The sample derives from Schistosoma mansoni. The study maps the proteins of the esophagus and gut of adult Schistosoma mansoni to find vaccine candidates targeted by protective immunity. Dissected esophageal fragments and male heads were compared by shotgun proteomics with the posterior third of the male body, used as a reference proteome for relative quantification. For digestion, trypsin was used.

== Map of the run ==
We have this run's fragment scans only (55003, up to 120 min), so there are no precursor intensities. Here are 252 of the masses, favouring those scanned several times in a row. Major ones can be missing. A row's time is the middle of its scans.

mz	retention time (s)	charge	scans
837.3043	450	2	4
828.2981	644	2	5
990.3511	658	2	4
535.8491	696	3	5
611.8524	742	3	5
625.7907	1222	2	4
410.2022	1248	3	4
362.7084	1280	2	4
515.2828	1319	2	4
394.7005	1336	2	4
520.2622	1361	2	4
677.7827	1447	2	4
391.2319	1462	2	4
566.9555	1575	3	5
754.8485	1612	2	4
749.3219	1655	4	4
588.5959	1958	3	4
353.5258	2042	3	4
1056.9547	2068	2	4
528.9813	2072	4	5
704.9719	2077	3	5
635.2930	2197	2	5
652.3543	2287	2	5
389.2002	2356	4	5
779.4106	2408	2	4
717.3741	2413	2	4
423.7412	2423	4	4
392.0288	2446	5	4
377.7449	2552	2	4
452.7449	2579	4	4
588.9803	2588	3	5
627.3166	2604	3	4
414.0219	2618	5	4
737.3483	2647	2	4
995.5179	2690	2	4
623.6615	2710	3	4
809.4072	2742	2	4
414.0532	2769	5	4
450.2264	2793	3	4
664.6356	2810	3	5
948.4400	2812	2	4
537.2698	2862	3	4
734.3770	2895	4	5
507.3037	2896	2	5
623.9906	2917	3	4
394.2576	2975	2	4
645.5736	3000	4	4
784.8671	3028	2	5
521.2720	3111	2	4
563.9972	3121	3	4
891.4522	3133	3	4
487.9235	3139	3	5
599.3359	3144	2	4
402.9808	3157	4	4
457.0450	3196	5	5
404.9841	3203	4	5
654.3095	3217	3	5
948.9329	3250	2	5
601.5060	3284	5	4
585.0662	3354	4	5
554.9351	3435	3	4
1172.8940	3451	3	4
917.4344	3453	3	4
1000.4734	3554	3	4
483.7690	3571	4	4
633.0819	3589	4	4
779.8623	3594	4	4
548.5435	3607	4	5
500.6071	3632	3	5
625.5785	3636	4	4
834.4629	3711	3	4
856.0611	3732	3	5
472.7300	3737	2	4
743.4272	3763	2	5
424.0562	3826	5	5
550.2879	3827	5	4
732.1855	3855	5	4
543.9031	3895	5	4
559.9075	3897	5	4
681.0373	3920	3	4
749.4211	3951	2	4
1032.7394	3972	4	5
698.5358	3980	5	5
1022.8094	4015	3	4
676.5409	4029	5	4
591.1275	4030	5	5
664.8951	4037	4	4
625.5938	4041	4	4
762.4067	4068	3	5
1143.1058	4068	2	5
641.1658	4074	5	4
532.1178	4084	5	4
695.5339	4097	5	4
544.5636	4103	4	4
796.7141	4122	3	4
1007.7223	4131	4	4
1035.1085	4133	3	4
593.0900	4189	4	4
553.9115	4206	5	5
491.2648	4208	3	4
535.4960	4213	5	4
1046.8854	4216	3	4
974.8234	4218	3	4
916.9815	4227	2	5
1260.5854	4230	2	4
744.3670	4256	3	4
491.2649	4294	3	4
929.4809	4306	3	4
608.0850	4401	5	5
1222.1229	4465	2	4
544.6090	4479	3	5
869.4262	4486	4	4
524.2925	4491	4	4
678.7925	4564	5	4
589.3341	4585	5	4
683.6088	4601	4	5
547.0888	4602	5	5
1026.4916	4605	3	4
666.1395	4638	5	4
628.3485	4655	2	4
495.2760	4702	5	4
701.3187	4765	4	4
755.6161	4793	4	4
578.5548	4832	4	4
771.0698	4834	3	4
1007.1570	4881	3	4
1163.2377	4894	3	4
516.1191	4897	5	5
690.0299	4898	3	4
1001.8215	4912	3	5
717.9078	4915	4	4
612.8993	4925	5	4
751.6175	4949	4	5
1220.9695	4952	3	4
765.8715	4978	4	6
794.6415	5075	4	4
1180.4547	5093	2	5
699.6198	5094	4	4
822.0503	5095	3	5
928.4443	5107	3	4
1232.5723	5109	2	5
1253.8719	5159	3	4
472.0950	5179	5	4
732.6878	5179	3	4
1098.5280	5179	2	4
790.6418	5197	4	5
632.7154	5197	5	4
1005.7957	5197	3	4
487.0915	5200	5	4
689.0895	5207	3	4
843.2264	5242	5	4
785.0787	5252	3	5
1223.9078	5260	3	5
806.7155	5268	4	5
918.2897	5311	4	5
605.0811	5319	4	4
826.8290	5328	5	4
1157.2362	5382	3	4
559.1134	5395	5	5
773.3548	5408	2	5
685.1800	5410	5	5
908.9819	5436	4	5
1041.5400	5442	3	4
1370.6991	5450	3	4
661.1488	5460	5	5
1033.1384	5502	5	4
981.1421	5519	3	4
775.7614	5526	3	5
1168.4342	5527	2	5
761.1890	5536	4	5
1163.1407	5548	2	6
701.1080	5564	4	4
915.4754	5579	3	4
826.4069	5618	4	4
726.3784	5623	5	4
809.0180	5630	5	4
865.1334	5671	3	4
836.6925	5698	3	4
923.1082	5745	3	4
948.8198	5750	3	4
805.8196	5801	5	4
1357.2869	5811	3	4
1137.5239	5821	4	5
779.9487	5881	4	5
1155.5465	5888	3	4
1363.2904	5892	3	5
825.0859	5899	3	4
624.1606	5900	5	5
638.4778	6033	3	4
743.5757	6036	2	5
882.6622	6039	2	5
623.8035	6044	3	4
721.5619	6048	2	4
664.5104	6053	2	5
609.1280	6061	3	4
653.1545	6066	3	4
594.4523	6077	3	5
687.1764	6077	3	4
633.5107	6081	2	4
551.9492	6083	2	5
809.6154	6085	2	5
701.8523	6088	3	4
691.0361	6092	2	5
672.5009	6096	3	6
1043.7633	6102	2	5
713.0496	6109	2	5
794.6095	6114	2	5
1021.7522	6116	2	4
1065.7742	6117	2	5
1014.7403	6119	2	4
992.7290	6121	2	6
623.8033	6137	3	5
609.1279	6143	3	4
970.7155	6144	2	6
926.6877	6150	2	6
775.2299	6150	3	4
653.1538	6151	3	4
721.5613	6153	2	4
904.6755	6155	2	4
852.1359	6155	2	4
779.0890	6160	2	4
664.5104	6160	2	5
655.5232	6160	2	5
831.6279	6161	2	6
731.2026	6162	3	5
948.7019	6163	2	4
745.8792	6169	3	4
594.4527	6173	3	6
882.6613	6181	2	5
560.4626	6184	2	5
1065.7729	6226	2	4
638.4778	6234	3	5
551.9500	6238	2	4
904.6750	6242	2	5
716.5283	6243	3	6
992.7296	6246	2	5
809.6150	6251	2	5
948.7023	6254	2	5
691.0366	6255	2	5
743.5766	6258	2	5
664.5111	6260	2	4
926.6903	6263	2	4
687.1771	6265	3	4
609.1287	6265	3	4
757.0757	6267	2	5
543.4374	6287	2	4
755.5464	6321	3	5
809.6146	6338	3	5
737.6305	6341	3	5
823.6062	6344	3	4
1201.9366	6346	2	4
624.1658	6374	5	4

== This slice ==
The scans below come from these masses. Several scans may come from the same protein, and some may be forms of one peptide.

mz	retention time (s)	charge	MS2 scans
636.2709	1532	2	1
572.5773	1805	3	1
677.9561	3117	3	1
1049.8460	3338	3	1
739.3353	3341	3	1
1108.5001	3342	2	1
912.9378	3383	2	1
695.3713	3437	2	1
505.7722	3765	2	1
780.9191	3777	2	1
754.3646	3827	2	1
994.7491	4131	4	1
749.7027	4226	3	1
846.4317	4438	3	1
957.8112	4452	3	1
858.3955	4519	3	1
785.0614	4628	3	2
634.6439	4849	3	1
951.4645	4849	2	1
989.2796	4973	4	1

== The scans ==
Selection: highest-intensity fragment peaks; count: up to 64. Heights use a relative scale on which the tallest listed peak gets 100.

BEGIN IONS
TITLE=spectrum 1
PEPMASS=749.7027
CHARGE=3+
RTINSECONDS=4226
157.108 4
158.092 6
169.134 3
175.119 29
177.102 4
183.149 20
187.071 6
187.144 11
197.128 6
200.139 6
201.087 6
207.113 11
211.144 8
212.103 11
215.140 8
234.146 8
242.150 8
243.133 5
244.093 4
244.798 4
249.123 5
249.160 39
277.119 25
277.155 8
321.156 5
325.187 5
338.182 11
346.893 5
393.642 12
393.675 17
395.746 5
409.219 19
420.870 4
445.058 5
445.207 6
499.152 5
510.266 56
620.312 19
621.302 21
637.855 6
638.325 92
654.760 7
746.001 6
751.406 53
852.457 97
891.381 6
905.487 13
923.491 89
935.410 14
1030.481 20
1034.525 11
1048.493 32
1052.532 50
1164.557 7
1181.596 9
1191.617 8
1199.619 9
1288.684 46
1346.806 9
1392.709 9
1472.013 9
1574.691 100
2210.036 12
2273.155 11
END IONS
Interpreted peaks: 175.119 [y1+], 338.182 [y2+], 409.219 [y3+], 510.266 [y4+], 638.325 [y5+], 751.406 [y6+], 852.457 [y7+], 923.491 [y8+], 1052.532 [y9+], 277.155 [b2+], 935.410 [b10+], 1048.493 [b11+], 157.108 [y1-H2O+], 158.092 [y1-NH3+], 321.156 [y2-NH3+], 620.312 [y5-H2O+], 621.302 [y5-NH3+], 905.487 [y8-H2O+], 1034.525 [y9-H2O+], 1181.596 [y10-H2O+], 445.207 [b4-H2O+], 1030.481 [b11-H2O+], 249.160 [a2+], 187.071 [internal-GE], 187.144 [internal-TL-CO], 197.128 [internal-TL-H2O], 201.087 [internal-EA], 215.140 [internal-TL], 242.150 [internal-LQ], 249.123 [internal-FE-CO], 277.119 [internal-FE]
Hits:
#1 YLGEEGTAGGLFEATLQTAYR, probability 0.99
Source protein: Ryanodine receptor related (A0A3Q0KS03)

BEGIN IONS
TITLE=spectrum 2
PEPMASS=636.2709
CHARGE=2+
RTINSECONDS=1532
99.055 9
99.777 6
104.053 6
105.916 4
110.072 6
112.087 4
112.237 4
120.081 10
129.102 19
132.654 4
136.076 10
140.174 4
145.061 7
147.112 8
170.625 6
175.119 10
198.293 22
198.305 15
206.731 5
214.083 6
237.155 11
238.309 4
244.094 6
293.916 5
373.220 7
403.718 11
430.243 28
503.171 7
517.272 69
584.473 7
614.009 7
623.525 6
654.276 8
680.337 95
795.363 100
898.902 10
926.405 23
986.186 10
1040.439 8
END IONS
Interpreted peaks: 175.119 [y1+], 373.220 [y3+], 430.243 [y4+], 517.272 [y5+], 680.337 [y6+], 795.363 [y7+], 926.405 [y8+], 1040.439 [y9+], 145.061 [b2+], 214.083 [b3-H2O+], 104.053 [immonium M], 112.087 [immonium R-NH3], 136.076 [immonium Y]
Hits:
#1 GSSNMDYSGPTR, probability 0.99
Source protein: Ryanodine receptor related (A0A3Q0KS03)

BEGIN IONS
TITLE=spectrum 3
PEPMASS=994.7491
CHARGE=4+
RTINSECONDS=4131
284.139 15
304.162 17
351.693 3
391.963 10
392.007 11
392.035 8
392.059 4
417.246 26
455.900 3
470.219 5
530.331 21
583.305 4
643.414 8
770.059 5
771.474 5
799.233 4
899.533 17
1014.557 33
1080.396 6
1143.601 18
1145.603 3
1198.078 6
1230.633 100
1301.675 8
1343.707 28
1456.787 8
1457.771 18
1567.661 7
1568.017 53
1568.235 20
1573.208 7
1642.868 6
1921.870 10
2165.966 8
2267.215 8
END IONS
Interpreted peaks: 304.162 [y2+], 417.246 [y3+], 530.331 [y4+], 643.414 [y5+], 771.474 [y6+], 899.533 [y7+], 1014.557 [y8+], 1143.601 [y9+], 1230.633 [y10+], 1343.707 [y11+], 1642.868 [y13+], 284.139 [internal-PW], 470.219 [internal-PWW], 583.305 [internal-PWWL]
Hits:
#1 VATTTTAIQHHSSEIDTEQPWWLLSEDQQLLIER, probability 0.90
Source protein: Ryanodine receptor related (A0A3Q0KS03)

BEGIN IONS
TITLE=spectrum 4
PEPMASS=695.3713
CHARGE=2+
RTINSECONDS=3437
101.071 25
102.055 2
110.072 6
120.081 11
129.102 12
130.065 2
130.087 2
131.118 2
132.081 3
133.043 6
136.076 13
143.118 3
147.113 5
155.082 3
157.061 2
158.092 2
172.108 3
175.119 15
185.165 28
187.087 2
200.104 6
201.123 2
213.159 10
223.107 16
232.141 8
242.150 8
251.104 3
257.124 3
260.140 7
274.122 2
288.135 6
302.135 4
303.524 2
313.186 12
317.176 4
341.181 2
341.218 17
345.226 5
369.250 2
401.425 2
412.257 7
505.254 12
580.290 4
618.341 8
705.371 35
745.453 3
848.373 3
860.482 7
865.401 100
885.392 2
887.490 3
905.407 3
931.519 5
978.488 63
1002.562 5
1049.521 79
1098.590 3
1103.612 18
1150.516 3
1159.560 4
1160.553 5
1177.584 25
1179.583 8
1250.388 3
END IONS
Interpreted peaks: 175.119 [y1+], 232.141 [y2+], 345.226 [y3+], 505.254 [y4+], 618.341 [y5+], 705.371 [y6+], 865.401 [y7+], 978.488 [y8+], 1049.521 [y9+], 1177.584 [y10+], 213.159 [b2+], 341.218 [b3+], 412.257 [b4+], 158.092 [y1-NH3+], 848.373 [y7-NH3+], 1159.560 [y10-H2O+], 1160.553 [y10-NH3+], 580.290 [y10-H2O++], 185.165 [a2+], 172.108 [internal-QA-CO], 200.104 [internal-QA], 201.123 [internal-SL], 242.150 [internal-LQ], 274.122 [internal-LC[Carbamidomethyl]], 313.186 [internal-LQA], 101.071 [immonium Q], 133.043 [immonium C(cam)]
Hits:
#1 VLQALC[Carbamidomethyl]SLC[Carbamidomethyl]LGR, probability 0.99
Source protein: Ryanodine receptor related (A0A3Q0KS03)

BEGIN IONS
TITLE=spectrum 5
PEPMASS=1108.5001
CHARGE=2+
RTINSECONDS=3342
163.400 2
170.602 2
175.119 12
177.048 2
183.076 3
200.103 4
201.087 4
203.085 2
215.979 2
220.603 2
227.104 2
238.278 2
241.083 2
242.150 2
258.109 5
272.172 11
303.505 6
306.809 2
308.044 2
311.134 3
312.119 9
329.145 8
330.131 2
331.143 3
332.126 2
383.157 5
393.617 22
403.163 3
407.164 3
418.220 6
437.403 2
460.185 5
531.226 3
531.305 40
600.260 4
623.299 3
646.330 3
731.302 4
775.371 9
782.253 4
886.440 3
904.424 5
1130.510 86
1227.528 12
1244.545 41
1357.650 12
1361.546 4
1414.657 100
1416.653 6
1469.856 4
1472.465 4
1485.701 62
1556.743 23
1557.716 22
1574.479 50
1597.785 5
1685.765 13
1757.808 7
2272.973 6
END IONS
Interpreted peaks: 175.119 [y1+], 418.220 [y3+], 531.305 [y4+], 646.330 [y5+], 775.371 [y6+], 904.424 [y7+], 1130.510 [y9+], 1244.545 [y10+], 1357.650 [y11+], 1414.657 [y12+], 1485.701 [y13+], 1556.743 [y14+], 1685.765 [y15+], 203.085 [b2+], 331.143 [b3+], 460.185 [b4+], 531.226 [b5+], 731.302 [b7+], 1227.528 [y10-NH3+], 183.076 [internal-EA-H2O], 200.103 [internal-AQ], 201.087 [internal-EA], 227.104 [internal-PE], 242.150 [internal-AGL], 258.109 [internal-QE], 311.134 [internal-AQE-H2O], 312.119 [internal-EAE-H2O], 329.145 [internal-AQE], 330.131 [internal-EAE]
Hits:
#1 MAQEAEAAGLNPEEEDLGWR, probability 0.99
Source protein: Ryanodine receptor related (A0A3Q0KS03)

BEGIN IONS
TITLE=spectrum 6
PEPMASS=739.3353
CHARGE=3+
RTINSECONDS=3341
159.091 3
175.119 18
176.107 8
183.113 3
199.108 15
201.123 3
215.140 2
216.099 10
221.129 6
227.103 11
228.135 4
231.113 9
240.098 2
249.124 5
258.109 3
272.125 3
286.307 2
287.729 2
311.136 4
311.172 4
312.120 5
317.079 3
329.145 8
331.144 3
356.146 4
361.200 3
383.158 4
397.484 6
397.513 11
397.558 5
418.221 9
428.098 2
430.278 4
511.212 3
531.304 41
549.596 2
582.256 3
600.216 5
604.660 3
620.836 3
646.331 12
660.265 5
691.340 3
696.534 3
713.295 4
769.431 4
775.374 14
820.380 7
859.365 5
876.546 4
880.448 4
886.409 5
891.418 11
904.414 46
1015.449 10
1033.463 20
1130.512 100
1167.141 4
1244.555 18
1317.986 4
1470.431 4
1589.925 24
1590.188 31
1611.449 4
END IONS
Same neutral mass as scan 5, in a different charge state and at about the same time. Recurring here: that scan's y1+, y3+, y4+, y5+, y6+, y7+, y9+ and y10+.
Interpreted peaks: 175.119 [y1+], 361.200 [y2+], 418.221 [y3+], 531.304 [y4+], 646.331 [y5+], 775.374 [y6+], 904.414 [y7+], 1033.463 [y8+], 1130.512 [y9+], 1244.555 [y10+], 331.144 [b3+], 660.265 [b6+], 859.365 [b9+], 886.409 [y7-H2O+], 1015.449 [y8-H2O+], 713.295 [b7-H2O+], 199.108 [internal-PE-CO], 227.103 [internal-PE], 228.135 [internal-LN], 240.098 [internal-QE-H2O], 258.109 [internal-QE], 272.125 [internal-AEA], 311.136 [internal-AQE-H2O], 329.145 [internal-AQE], 356.146 [internal-PEE], 600.216 [internal-PEEED], 159.091 [immonium W]
Hits:
#1 MAQEAEAAGLNPEEEDLGWR, probability 0.99
Source protein: Ryanodine receptor related (A0A3Q0KS03)

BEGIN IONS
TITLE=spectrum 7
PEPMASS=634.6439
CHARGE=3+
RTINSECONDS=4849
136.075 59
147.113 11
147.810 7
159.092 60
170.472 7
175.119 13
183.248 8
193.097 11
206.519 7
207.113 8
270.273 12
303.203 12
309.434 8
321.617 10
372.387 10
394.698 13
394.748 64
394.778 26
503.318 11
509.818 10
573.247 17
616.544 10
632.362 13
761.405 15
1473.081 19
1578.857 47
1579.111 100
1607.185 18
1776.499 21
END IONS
Interpreted peaks: 147.113 [y1+], 303.203 [y3+], 503.318 [y5+], 632.362 [y6+], 761.405 [y7+], 193.097 [a2+], 136.075 [immonium Y], 159.092 [immonium W]
Hits:
#1 GYITEWLDYEESLGVK, probability 0.90
Source protein: Ryanodine receptor related (A0A3Q0KS03)

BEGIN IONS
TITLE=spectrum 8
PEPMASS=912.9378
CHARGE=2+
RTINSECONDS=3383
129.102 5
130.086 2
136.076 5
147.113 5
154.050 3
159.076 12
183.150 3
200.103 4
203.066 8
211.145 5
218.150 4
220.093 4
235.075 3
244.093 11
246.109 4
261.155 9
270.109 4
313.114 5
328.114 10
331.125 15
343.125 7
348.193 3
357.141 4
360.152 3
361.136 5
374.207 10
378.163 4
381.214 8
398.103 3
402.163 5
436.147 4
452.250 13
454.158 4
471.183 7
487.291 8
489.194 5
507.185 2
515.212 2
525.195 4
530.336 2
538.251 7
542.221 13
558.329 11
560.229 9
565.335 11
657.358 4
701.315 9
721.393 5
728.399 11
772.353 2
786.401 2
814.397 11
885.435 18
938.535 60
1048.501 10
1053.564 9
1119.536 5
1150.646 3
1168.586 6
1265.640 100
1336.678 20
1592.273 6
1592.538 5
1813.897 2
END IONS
Interpreted peaks: 147.113 [y1+], 218.150 [y2+], 381.214 [y3+], 452.250 [y4+], 565.335 [y5+], 728.399 [y6+], 938.535 [y8+], 1053.564 [y9+], 1168.586 [y10+], 1265.640 [y11+], 1336.678 [y12+], 159.076 [b2+], 246.109 [b3+], 361.136 [b4+], 489.194 [b5+], 560.229 [b6+], 129.102 [y1-H2O+], 130.086 [y1-NH3+], 343.125 [b4-H2O+], 471.183 [b5-H2O+], 542.221 [b6-H2O+], 183.150 [internal-PL-CO], 200.103 [internal-QA], 203.066 [internal-SD], 211.145 [internal-PL], 244.093 [internal-DQ], 313.114 [internal-SDQ-H2O], 328.114 [internal-PDD], 331.125 [internal-SDQ], 348.193 [internal-YLA], 374.207 [internal-PLY], 402.163 [internal-ASDQ], 487.291 [internal-PLYL], 538.251 [internal-PDDPL], 558.329 [internal-PLYLA], 701.315 [internal-PDDPLY], 721.393 [internal-PLYLAY], 136.076 [immonium Y]
Hits:
#1 SASDQAPDDPLYLAYAK, probability 0.99
Source protein: Ryanodine receptor related (A0A3Q0KS03)

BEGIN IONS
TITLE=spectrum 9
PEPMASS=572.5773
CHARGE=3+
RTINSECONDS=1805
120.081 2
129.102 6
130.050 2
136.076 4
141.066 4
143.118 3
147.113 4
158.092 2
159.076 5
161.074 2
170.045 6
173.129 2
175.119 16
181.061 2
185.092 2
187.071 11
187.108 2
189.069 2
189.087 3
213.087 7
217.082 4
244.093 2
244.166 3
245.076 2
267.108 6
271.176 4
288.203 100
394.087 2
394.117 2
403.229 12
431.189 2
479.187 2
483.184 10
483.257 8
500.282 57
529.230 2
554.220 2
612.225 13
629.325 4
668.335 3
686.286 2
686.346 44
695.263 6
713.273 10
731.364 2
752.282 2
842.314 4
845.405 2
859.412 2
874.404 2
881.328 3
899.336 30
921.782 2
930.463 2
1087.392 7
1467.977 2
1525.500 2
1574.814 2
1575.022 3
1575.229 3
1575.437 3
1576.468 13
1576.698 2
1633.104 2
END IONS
Interpreted peaks: 175.119 [y1+], 288.203 [y2+], 403.229 [y3+], 500.282 [y4+], 629.325 [y5+], 686.346 [y6+], 874.404 [y8+], 217.082 [b2+], 483.184 [b4+], 612.225 [b5+], 713.273 [b6+], 842.314 [b7+], 899.336 [b8+], 1087.392 [b10+], 158.092 [y1-NH3+], 271.176 [y2-NH3+], 483.257 [y4-NH3+], 668.335 [y6-H2O+], 695.263 [b6-H2O+], 881.328 [b8-H2O+], 189.087 [a2+], 159.076 [internal-EG-CO], 161.074 [internal-GM-CO], 185.092 [internal-PD-CO], 187.071 [internal-EG], 189.069 [internal-GM], 213.087 [internal-PD], 267.108 [internal-EH]
Hits:
#1 SEEHETEGMGEPDLR, probability 0.99
Source protein: Ryanodine receptor related (A0A3Q0KS03)

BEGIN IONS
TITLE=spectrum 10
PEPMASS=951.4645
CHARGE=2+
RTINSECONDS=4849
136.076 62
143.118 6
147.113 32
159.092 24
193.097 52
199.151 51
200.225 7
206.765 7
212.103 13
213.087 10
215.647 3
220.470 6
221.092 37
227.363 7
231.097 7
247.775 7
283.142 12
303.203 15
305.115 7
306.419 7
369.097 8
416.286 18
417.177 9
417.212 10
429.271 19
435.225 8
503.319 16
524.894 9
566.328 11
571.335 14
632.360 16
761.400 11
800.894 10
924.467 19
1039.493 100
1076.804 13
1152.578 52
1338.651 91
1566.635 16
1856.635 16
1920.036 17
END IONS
The same neutral mass as scan 7, in a different charge state and at about the same time. Shared peaks include that scan's y1+, y3+, y5+, y6+ and y7+.
Interpreted peaks: 147.113 [y1+], 303.203 [y3+], 416.286 [y4+], 503.319 [y5+], 632.360 [y6+], 761.400 [y7+], 924.467 [y8+], 1039.493 [y9+], 1152.578 [y10+], 1338.651 [y11+], 221.092 [b2+], 435.225 [b4+], 417.212 [b4-H2O+], 193.097 [a2+], 213.087 [internal-TE-H2O], 231.097 [internal-TE], 417.177 [internal-TEW], 136.076 [immonium Y], 159.092 [immonium W]
Hits:
#1 GYITEWLDYEESLGVK, probability 0.99
Source protein: Ryanodine receptor related (A0A3Q0KS03)

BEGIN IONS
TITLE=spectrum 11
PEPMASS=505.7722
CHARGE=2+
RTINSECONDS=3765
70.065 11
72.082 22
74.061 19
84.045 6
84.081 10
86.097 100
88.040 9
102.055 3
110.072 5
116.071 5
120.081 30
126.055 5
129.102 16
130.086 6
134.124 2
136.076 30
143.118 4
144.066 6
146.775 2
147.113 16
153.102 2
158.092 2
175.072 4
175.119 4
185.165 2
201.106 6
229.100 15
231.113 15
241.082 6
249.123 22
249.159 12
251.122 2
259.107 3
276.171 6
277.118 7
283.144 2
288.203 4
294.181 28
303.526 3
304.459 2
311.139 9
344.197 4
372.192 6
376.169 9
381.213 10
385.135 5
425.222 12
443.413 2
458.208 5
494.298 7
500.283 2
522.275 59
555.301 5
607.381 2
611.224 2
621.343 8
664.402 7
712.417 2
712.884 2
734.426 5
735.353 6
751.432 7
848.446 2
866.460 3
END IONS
Interpreted peaks: 147.113 [y1+], 294.181 [y2+], 425.222 [y3+], 522.275 [y4+], 621.343 [y5+], 734.426 [y6+], 277.118 [b2+], 129.102 [y1-H2O+], 130.086 [y1-NH3+], 276.171 [y2-H2O+], 259.107 [b2-H2O+], 372.192 [b3-H2O+], 102.055 [a1+], 249.123 [a2+], 201.106 [internal-PM-CO], 229.100 [internal-PM], 376.169 [internal-PMF], 70.065 [immonium P], 72.082 [immonium V], 84.045 [immonium E-H2O], 84.081 [immonium K-NH3], 86.097 [immonium L/I], 120.081 [immonium F]
Hits:
#1 EFIVPMFK, probability 0.99
Source protein: Ryanodine receptor related (A0A3Q0KS03)

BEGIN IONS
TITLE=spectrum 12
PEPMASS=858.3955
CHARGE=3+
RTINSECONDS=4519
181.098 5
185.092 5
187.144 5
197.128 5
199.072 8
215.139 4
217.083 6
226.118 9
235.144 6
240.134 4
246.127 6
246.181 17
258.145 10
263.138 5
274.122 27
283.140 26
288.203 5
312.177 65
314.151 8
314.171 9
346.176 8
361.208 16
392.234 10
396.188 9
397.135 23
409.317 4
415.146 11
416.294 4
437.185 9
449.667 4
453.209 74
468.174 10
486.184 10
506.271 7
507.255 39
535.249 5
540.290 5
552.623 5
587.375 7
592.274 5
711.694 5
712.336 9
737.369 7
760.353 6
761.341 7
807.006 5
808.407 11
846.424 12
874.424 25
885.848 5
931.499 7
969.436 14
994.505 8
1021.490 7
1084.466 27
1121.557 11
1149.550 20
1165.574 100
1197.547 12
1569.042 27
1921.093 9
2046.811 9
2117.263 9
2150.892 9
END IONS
Interpreted peaks: 312.177 [y2+], 540.290 [y4+], 712.336 [y6+], 969.436 [y8+], 1084.466 [y9+], 1197.547 [y10+], 217.083 [b2+], 199.072 [b2-H2O+], 415.146 [b4-H2O+], 486.184 [b5-H2O+], 314.171 [internal-AIE]
Hits:
#1 ESDTAIEAFLNNALDQEGDLDHR, probability 0.90
Source protein: Ryanodine receptor related (A0A3Q0KS03)

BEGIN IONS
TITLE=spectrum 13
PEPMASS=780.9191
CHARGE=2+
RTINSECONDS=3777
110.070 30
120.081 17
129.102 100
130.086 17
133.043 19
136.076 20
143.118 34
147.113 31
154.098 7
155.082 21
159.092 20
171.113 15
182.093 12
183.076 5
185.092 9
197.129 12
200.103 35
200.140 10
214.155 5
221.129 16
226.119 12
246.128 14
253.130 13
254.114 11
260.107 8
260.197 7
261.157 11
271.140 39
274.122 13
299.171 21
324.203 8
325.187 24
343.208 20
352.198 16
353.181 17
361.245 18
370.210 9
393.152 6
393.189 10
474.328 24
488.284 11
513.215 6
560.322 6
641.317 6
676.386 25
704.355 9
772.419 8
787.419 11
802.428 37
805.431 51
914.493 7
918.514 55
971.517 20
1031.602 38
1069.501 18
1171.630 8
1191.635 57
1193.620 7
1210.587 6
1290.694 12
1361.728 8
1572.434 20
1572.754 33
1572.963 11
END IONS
Interpreted peaks: 147.113 [y1+], 260.197 [y2+], 361.245 [y3+], 474.328 [y4+], 676.386 [y6+], 805.431 [y7+], 918.514 [y8+], 1031.602 [y9+], 1191.635 [y10+], 1290.694 [y11+], 1361.728 [y12+], 200.103 [b2+], 271.140 [b3+], 370.210 [b4+], 129.102 [y1-H2O+], 130.086 [y1-NH3+], 787.419 [y7-H2O+], 182.093 [b2-H2O+], 183.076 [b2-NH3+], 253.130 [b3-H2O+], 254.114 [b3-NH3+], 352.198 [b4-H2O+], 353.181 [b4-NH3+], 513.215 [b5-NH3+], 1069.501 [b10-H2O+], 246.128 [internal-C[Carbamidomethyl]L-CO], 260.107 [internal-VC[Carbamidomethyl]], 274.122 [internal-C[Carbamidomethyl]L], 133.043 [immonium C(cam)]
Hits:
#1 QAAVC[Carbamidomethyl]LLESDLTLK, probability 0.99
Source protein: Ryanodine receptor related (A0A3Q0KS03)
Looks chimeric with: GIQISGSPFHFTVGPITDGVANK (3+, m/z 781.41): 171.113 [b2+], 261.157 [y2+], 299.171 [b3+], 488.284 [y5+], 704.355 [y7+], 914.493 [y9+], 971.517 [y10+], 1171.630 [y12+]

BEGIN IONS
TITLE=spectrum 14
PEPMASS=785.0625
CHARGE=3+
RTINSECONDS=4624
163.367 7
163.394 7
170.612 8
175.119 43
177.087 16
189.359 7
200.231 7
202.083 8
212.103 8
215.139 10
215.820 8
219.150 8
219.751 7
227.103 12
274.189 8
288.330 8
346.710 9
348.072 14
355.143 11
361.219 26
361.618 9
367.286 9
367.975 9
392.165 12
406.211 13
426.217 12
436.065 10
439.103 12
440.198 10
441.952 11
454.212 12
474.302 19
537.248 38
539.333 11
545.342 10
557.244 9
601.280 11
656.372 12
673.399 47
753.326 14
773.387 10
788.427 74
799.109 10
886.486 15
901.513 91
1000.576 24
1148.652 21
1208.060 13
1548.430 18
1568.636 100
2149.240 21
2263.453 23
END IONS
Interpreted peaks: 175.119 [y1+], 274.189 [y2+], 361.219 [y3+], 474.302 [y4+], 545.342 [y5+], 673.399 [y6+], 788.427 [y7+], 901.513 [y8+], 1000.576 [y9+], 753.326 [b7+], 656.372 [y6-NH3+], 355.143 [internal-PPC[Carbamidomethyl]], 406.211 [internal-PPPN], 440.198 [internal-PPNM], 454.212 [internal-PPC[Carbamidomethyl]V], 537.248 [internal-PPPNM], 601.280 [internal-PPC[Carbamidomethyl]VF]
Hits:
#1 ESPPPNMPPC[Carbamidomethyl]VFVLDQALSVR, probability 0.99
Source protein: Ryanodine receptor related (A0A3Q0KS03)

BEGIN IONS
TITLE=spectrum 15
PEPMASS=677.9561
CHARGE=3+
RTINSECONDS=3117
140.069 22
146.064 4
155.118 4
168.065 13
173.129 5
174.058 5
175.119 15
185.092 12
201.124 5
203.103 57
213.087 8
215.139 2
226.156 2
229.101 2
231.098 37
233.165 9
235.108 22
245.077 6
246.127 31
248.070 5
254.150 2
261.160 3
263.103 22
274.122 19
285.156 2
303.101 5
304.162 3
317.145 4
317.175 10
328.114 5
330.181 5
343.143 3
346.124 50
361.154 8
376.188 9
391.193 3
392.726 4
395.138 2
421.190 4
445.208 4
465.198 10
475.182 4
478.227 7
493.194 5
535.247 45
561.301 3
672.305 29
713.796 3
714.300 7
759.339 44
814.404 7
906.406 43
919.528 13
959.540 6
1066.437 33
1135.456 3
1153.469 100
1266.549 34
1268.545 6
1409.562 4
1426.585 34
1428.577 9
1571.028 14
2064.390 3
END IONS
Interpreted peaks: 175.119 [y1+], 304.162 [y2+], 391.193 [y3+], 478.227 [y4+], 535.247 [y5+], 672.305 [y6+], 759.339 [y7+], 906.406 [y8+], 1066.437 [y9+], 1153.469 [y10+], 1266.549 [y11+], 1426.585 [y12+], 713.796 [y12++], 231.098 [b2+], 346.124 [b3+], 493.194 [b4+], 1135.456 [y10-H2O+], 1409.562 [y12-NH3+], 213.087 [b2-H2O+], 328.114 [b3-H2O+], 475.182 [b4-H2O+], 203.103 [a2+], 465.198 [a4+], 173.129 [internal-LS-CO], 201.124 [internal-LS], 233.165 [internal-FI-CO], 235.108 [internal-FS], 245.077 [internal-ED], 246.127 [internal-IC[Carbamidomethyl]-CO], 248.070 [internal-SC[Carbamidomethyl]], 261.160 [internal-FI], 263.103 [internal-DF], 274.122 [internal-IC[Carbamidomethyl]], 343.143 [internal-C[Carbamidomethyl]LS-H2O], 361.154 [internal-C[Carbamidomethyl]LS], 376.188 [internal-DFI], 395.138 [internal-SC[Carbamidomethyl]F], 421.190 [internal-FIC[Carbamidomethyl]]
Hits:
#1 TEDFIC[Carbamidomethyl]LSC[Carbamidomethyl]FSHGSSER, probability 0.99
Source protein: Ryanodine receptor related (A0A3Q0KS03)

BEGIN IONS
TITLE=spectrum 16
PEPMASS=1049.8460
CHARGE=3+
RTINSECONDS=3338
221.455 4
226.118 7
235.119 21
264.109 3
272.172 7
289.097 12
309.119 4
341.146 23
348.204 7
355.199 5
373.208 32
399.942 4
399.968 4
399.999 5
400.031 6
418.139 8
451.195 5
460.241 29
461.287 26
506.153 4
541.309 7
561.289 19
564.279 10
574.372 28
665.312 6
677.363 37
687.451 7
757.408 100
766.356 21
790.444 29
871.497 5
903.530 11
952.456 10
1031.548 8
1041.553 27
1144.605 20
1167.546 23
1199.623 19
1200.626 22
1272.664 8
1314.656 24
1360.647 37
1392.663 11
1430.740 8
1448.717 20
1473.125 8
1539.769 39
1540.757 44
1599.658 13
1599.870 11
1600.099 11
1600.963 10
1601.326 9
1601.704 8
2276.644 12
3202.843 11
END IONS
Interpreted peaks: 373.208 [y3+], 460.241 [y4+], 561.289 [y5+], 757.408 [y7+], 1041.553 [y10+], 1199.623 [y12+], 1314.656 [y13+], 1539.769 [y16+], 451.195 [b4+], 564.279 [b5+], 677.363 [b6+], 790.444 [b7+], 903.530 [b8+], 1448.717 [b12+], 355.199 [y3-H2O+], 226.118 [internal-PGA], 235.119 [internal-PH], 289.097 [internal-QC[Carbamidomethyl]], 341.146 [internal-PGAD], 348.204 [internal-PHL], 418.139 [internal-C[Carbamidomethyl]QE], 461.287 [internal-PHLL], 574.372 [internal-PHLLI], 1200.626 [y12+ isotope]
Hits:
#1 TDPHLLILQC[Carbamidomethyl]QEC[Carbamidomethyl]PGADGTGNLPVTSPEK, probability 0.99
Source protein: Ryanodine receptor related (A0A3Q0KS03)

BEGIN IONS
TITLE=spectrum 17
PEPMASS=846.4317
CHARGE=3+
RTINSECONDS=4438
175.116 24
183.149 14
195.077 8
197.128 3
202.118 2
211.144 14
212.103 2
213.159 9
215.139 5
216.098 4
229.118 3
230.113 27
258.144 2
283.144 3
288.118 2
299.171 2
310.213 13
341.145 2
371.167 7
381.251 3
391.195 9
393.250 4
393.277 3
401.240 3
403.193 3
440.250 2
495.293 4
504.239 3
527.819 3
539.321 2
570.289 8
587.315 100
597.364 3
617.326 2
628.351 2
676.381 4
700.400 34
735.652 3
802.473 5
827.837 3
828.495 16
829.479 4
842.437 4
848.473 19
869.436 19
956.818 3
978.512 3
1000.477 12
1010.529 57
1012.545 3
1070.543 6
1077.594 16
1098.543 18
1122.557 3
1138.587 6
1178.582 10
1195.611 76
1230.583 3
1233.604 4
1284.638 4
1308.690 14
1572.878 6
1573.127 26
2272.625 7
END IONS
Interpreted peaks: 175.116 [y1+], 391.195 [y3+], 587.315 [y5+], 700.400 [y6+], 1010.529 [y8+], 1138.587 [y9+], 1195.611 [y10+], 1308.690 [y11+], 230.113 [b2+], 440.250 [b4+], 539.321 [b5+], 1098.543 [b11+], 570.289 [y5-NH3+], 1178.582 [y10-NH3+], 212.103 [b2-H2O+], 202.118 [a2+], 299.171 [a3+], 1070.543 [a11+], 183.149 [internal-PI-CO], 197.128 [internal-PV], 211.144 [internal-PI], 213.159 [internal-IV], 288.118 [internal-TAD], 310.213 [internal-PIV], 381.251 [internal-PIVA], 495.293 [internal-PIVAN]
Hits:
#1 TQPIVANSTADMLGQYFLPVSER, probability 0.99
Source protein: Ryanodine receptor related (A0A3Q0KS03)

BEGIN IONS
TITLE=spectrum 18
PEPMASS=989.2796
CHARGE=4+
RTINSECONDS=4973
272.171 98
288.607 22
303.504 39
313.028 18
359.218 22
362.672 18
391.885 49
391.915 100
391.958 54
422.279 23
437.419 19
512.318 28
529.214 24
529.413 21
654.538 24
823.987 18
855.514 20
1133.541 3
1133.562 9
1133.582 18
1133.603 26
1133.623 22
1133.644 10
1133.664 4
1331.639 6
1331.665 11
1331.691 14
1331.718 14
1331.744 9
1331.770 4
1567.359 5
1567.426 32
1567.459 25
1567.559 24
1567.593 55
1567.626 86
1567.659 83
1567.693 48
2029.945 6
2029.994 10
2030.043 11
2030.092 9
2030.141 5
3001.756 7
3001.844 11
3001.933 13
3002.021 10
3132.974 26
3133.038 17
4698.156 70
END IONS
Interpreted peaks: 272.171 [y2+], 1133.603 [y9+], 1331.718 [y11+], 512.318 [b4+], 855.514 [b7+], 2030.043 [y18-H2O+]
Hits:
#1 LRLEPVFTFGQLDKYVFTGPLNSPTPQQYVFVPR, probability 0.60
Source protein: Ryanodine receptor related (A0A3Q0KS03), if the peptide is right

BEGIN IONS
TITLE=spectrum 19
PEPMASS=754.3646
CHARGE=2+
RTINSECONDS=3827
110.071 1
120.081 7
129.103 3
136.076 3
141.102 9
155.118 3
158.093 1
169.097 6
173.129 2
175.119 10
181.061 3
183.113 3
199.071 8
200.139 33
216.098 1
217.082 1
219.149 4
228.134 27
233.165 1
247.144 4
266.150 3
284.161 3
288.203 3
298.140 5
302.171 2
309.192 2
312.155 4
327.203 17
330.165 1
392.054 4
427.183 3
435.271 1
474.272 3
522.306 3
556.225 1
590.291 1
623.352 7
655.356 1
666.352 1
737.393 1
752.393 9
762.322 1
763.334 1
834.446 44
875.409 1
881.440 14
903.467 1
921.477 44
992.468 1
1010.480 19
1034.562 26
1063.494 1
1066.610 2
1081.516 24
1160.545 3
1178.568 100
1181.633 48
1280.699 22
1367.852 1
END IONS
Interpreted peaks: 175.119 [y1+], 288.203 [y2+], 435.271 [y3+], 522.306 [y4+], 623.352 [y5+], 752.393 [y6+], 881.440 [y7+], 1010.480 [y8+], 1081.516 [y9+], 1178.568 [y10+], 217.082 [b2+], 330.165 [b3+], 158.093 [y1-NH3+], 992.468 [y8-H2O+], 199.071 [b2-H2O+], 312.155 [b3-H2O+], 302.171 [a3+], 298.140 [internal-PAE], 427.183 [internal-PAEE], 556.225 [internal-PAEEE], 120.081 [immonium F]
Hits:
#1 [Acetyl]-SSLPAEEETSFLR, probability 0.99
Source protein: Ryanodine receptor related (A0A3Q0KS03)

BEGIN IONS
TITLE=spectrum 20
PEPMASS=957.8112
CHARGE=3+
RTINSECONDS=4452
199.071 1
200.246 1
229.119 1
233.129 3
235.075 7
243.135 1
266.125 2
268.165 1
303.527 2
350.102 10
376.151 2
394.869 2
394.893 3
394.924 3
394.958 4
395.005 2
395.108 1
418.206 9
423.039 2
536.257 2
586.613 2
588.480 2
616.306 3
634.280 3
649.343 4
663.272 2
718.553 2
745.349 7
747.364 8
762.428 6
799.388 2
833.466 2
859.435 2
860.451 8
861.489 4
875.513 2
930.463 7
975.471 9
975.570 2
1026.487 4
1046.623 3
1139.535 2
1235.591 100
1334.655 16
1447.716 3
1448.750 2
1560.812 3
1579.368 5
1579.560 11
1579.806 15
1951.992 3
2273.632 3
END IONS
Interpreted peaks: 418.206 [y3+], 634.280 [y5+], 747.364 [y6+], 860.451 [y7+], 975.471 [y8+], 1235.591 [y10+], 1334.655 [y11+], 1560.812 [y13+], 235.075 [b2+], 350.102 [b3+], 663.272 [b6+], 229.119 [internal-DL], 243.135 [internal-LE], 266.125 [internal-HQ], 376.151 [internal-PYD]
Hits:
#1 M[Oxidation]SDLEAIGGGVHQLLVPYDILTDNER, probability 0.90
Source protein: Ryanodine receptor related (A0A3Q0KS03)

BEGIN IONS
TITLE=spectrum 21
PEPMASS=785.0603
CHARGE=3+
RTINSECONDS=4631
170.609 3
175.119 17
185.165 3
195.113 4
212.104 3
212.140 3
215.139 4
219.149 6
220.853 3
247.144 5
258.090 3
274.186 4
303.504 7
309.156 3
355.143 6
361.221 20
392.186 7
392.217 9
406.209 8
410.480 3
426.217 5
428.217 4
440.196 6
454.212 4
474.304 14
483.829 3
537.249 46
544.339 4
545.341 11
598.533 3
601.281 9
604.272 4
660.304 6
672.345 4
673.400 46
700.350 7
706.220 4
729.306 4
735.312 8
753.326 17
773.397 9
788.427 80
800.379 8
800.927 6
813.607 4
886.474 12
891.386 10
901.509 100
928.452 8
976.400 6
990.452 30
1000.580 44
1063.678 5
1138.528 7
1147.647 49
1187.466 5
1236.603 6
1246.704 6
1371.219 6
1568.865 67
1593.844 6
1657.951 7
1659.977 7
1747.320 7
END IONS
The same precursor as scan 14 and at about the same time. Shared peaks include scan 14's y2+, y3+, y4+, y5+, y6+, y7+, y8+ and y9+.
Interpreted peaks: 175.119 [y1+], 274.186 [y2+], 361.221 [y3+], 474.304 [y4+], 545.341 [y5+], 673.400 [y6+], 788.427 [y7+], 901.509 [y8+], 1000.580 [y9+], 1147.647 [y10+], 800.927 [y14++], 753.326 [b7+], 604.272 [b6-H2O+], 735.312 [b7-H2O+], 195.113 [internal-PP], 212.104 [internal-PN], 219.149 [internal-VF-CO], 247.144 [internal-VF], 258.090 [internal-PC[Carbamidomethyl]], 309.156 [internal-PPN], 355.143 [internal-PPC[Carbamidomethyl]], 406.209 [internal-PPPN], 428.217 [internal-LDQA], 440.196 [internal-PPNM], 454.212 [internal-PPC[Carbamidomethyl]V], 537.249 [internal-PPPNM], 601.281 [internal-PPC[Carbamidomethyl]VF], 700.350 [internal-PPC[Carbamidomethyl]VFV]
Hits:
#1 ESPPPNMPPC[Carbamidomethyl]VFVLDQALSVR, probability 0.99
Source protein: Ryanodine receptor related (A0A3Q0KS03)

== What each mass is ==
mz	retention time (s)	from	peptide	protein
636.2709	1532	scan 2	GSSNMDYSGPTR	Ryanodine receptor related (A0A3Q0KS03)
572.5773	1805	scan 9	SEEHETEGMGEPDLR	Ryanodine receptor related (A0A3Q0KS03)
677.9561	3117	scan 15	TEDFIC[Carbamidomethyl]LSC[Carbamidomethyl]FSHGSSER	Ryanodine receptor related (A0A3Q0KS03)
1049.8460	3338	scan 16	TDPHLLILQC[Carbamidomethyl]QEC[Carbamidomethyl]PGADGTGNLPVTSPEK	Ryanodine receptor related (A0A3Q0KS03)
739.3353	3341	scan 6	MAQEAEAAGLNPEEEDLGWR	Ryanodine receptor related (A0A3Q0KS03)
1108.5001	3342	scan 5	MAQEAEAAGLNPEEEDLGWR	Ryanodine receptor related (A0A3Q0KS03)
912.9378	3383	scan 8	SASDQAPDDPLYLAYAK	Ryanodine receptor related (A0A3Q0KS03)
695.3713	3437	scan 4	VLQALC[Carbamidomethyl]SLC[Carbamidomethyl]LGR	Ryanodine receptor related (A0A3Q0KS03)
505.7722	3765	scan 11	EFIVPMFK	Ryanodine receptor related (A0A3Q0KS03)
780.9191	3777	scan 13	QAAVC[Carbamidomethyl]LLESDLTLK	Ryanodine receptor related (A0A3Q0KS03)
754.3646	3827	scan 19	[Acetyl]-SSLPAEEETSFLR	Ryanodine receptor related (A0A3Q0KS03)
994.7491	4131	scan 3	VATTTTAIQHHSSEIDTEQPWWLLSEDQQLLIER	Ryanodine receptor related (A0A3Q0KS03)
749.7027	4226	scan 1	YLGEEGTAGGLFEATLQTAYR	Ryanodine receptor related (A0A3Q0KS03)
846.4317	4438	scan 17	TQPIVANSTADMLGQYFLPVSER	Ryanodine receptor related (A0A3Q0KS03)
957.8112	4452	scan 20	M[Oxidation]SDLEAIGGGVHQLLVPYDILTDNER	Ryanodine receptor related (A0A3Q0KS03)
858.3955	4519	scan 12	ESDTAIEAFLNNALDQEGDLDHR	Ryanodine receptor related (A0A3Q0KS03)
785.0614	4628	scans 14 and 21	ESPPPNMPPC[Carbamidomethyl]VFVLDQALSVR	Ryanodine receptor related (A0A3Q0KS03)
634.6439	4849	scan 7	GYITEWLDYEESLGVK	Ryanodine receptor related (A0A3Q0KS03)
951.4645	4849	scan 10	GYITEWLDYEESLGVK	Ryanodine receptor related (A0A3Q0KS03)
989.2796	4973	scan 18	LRLEPVFTFGQLDKYVFTGPLNSPTPQQYVFVPR (uncertain)	Ryanodine receptor related (A0A3Q0KS03), if the peptide is right

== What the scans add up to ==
- Scans 1, 2, 3, 4, 5, 6, 7, 8, 9, 10, 11, 12, 13, 14, 15, 16, 17, 19, 20 and 21: 17 peptides of Ryanodine receptor related (A0A3Q0KS03). These scans cover residues 2-31, 52-72, 365-379, 649-660, 1126-1137, 1662-1675, 1928-1935, 1994-2022, 2814-2833, 3022-3042, 3420-3445, 3923-3945, 4146-4168, 4265-4280, 4406-4422 and 5063-5096 of its 5669 residues. Scan 18 may belong here too.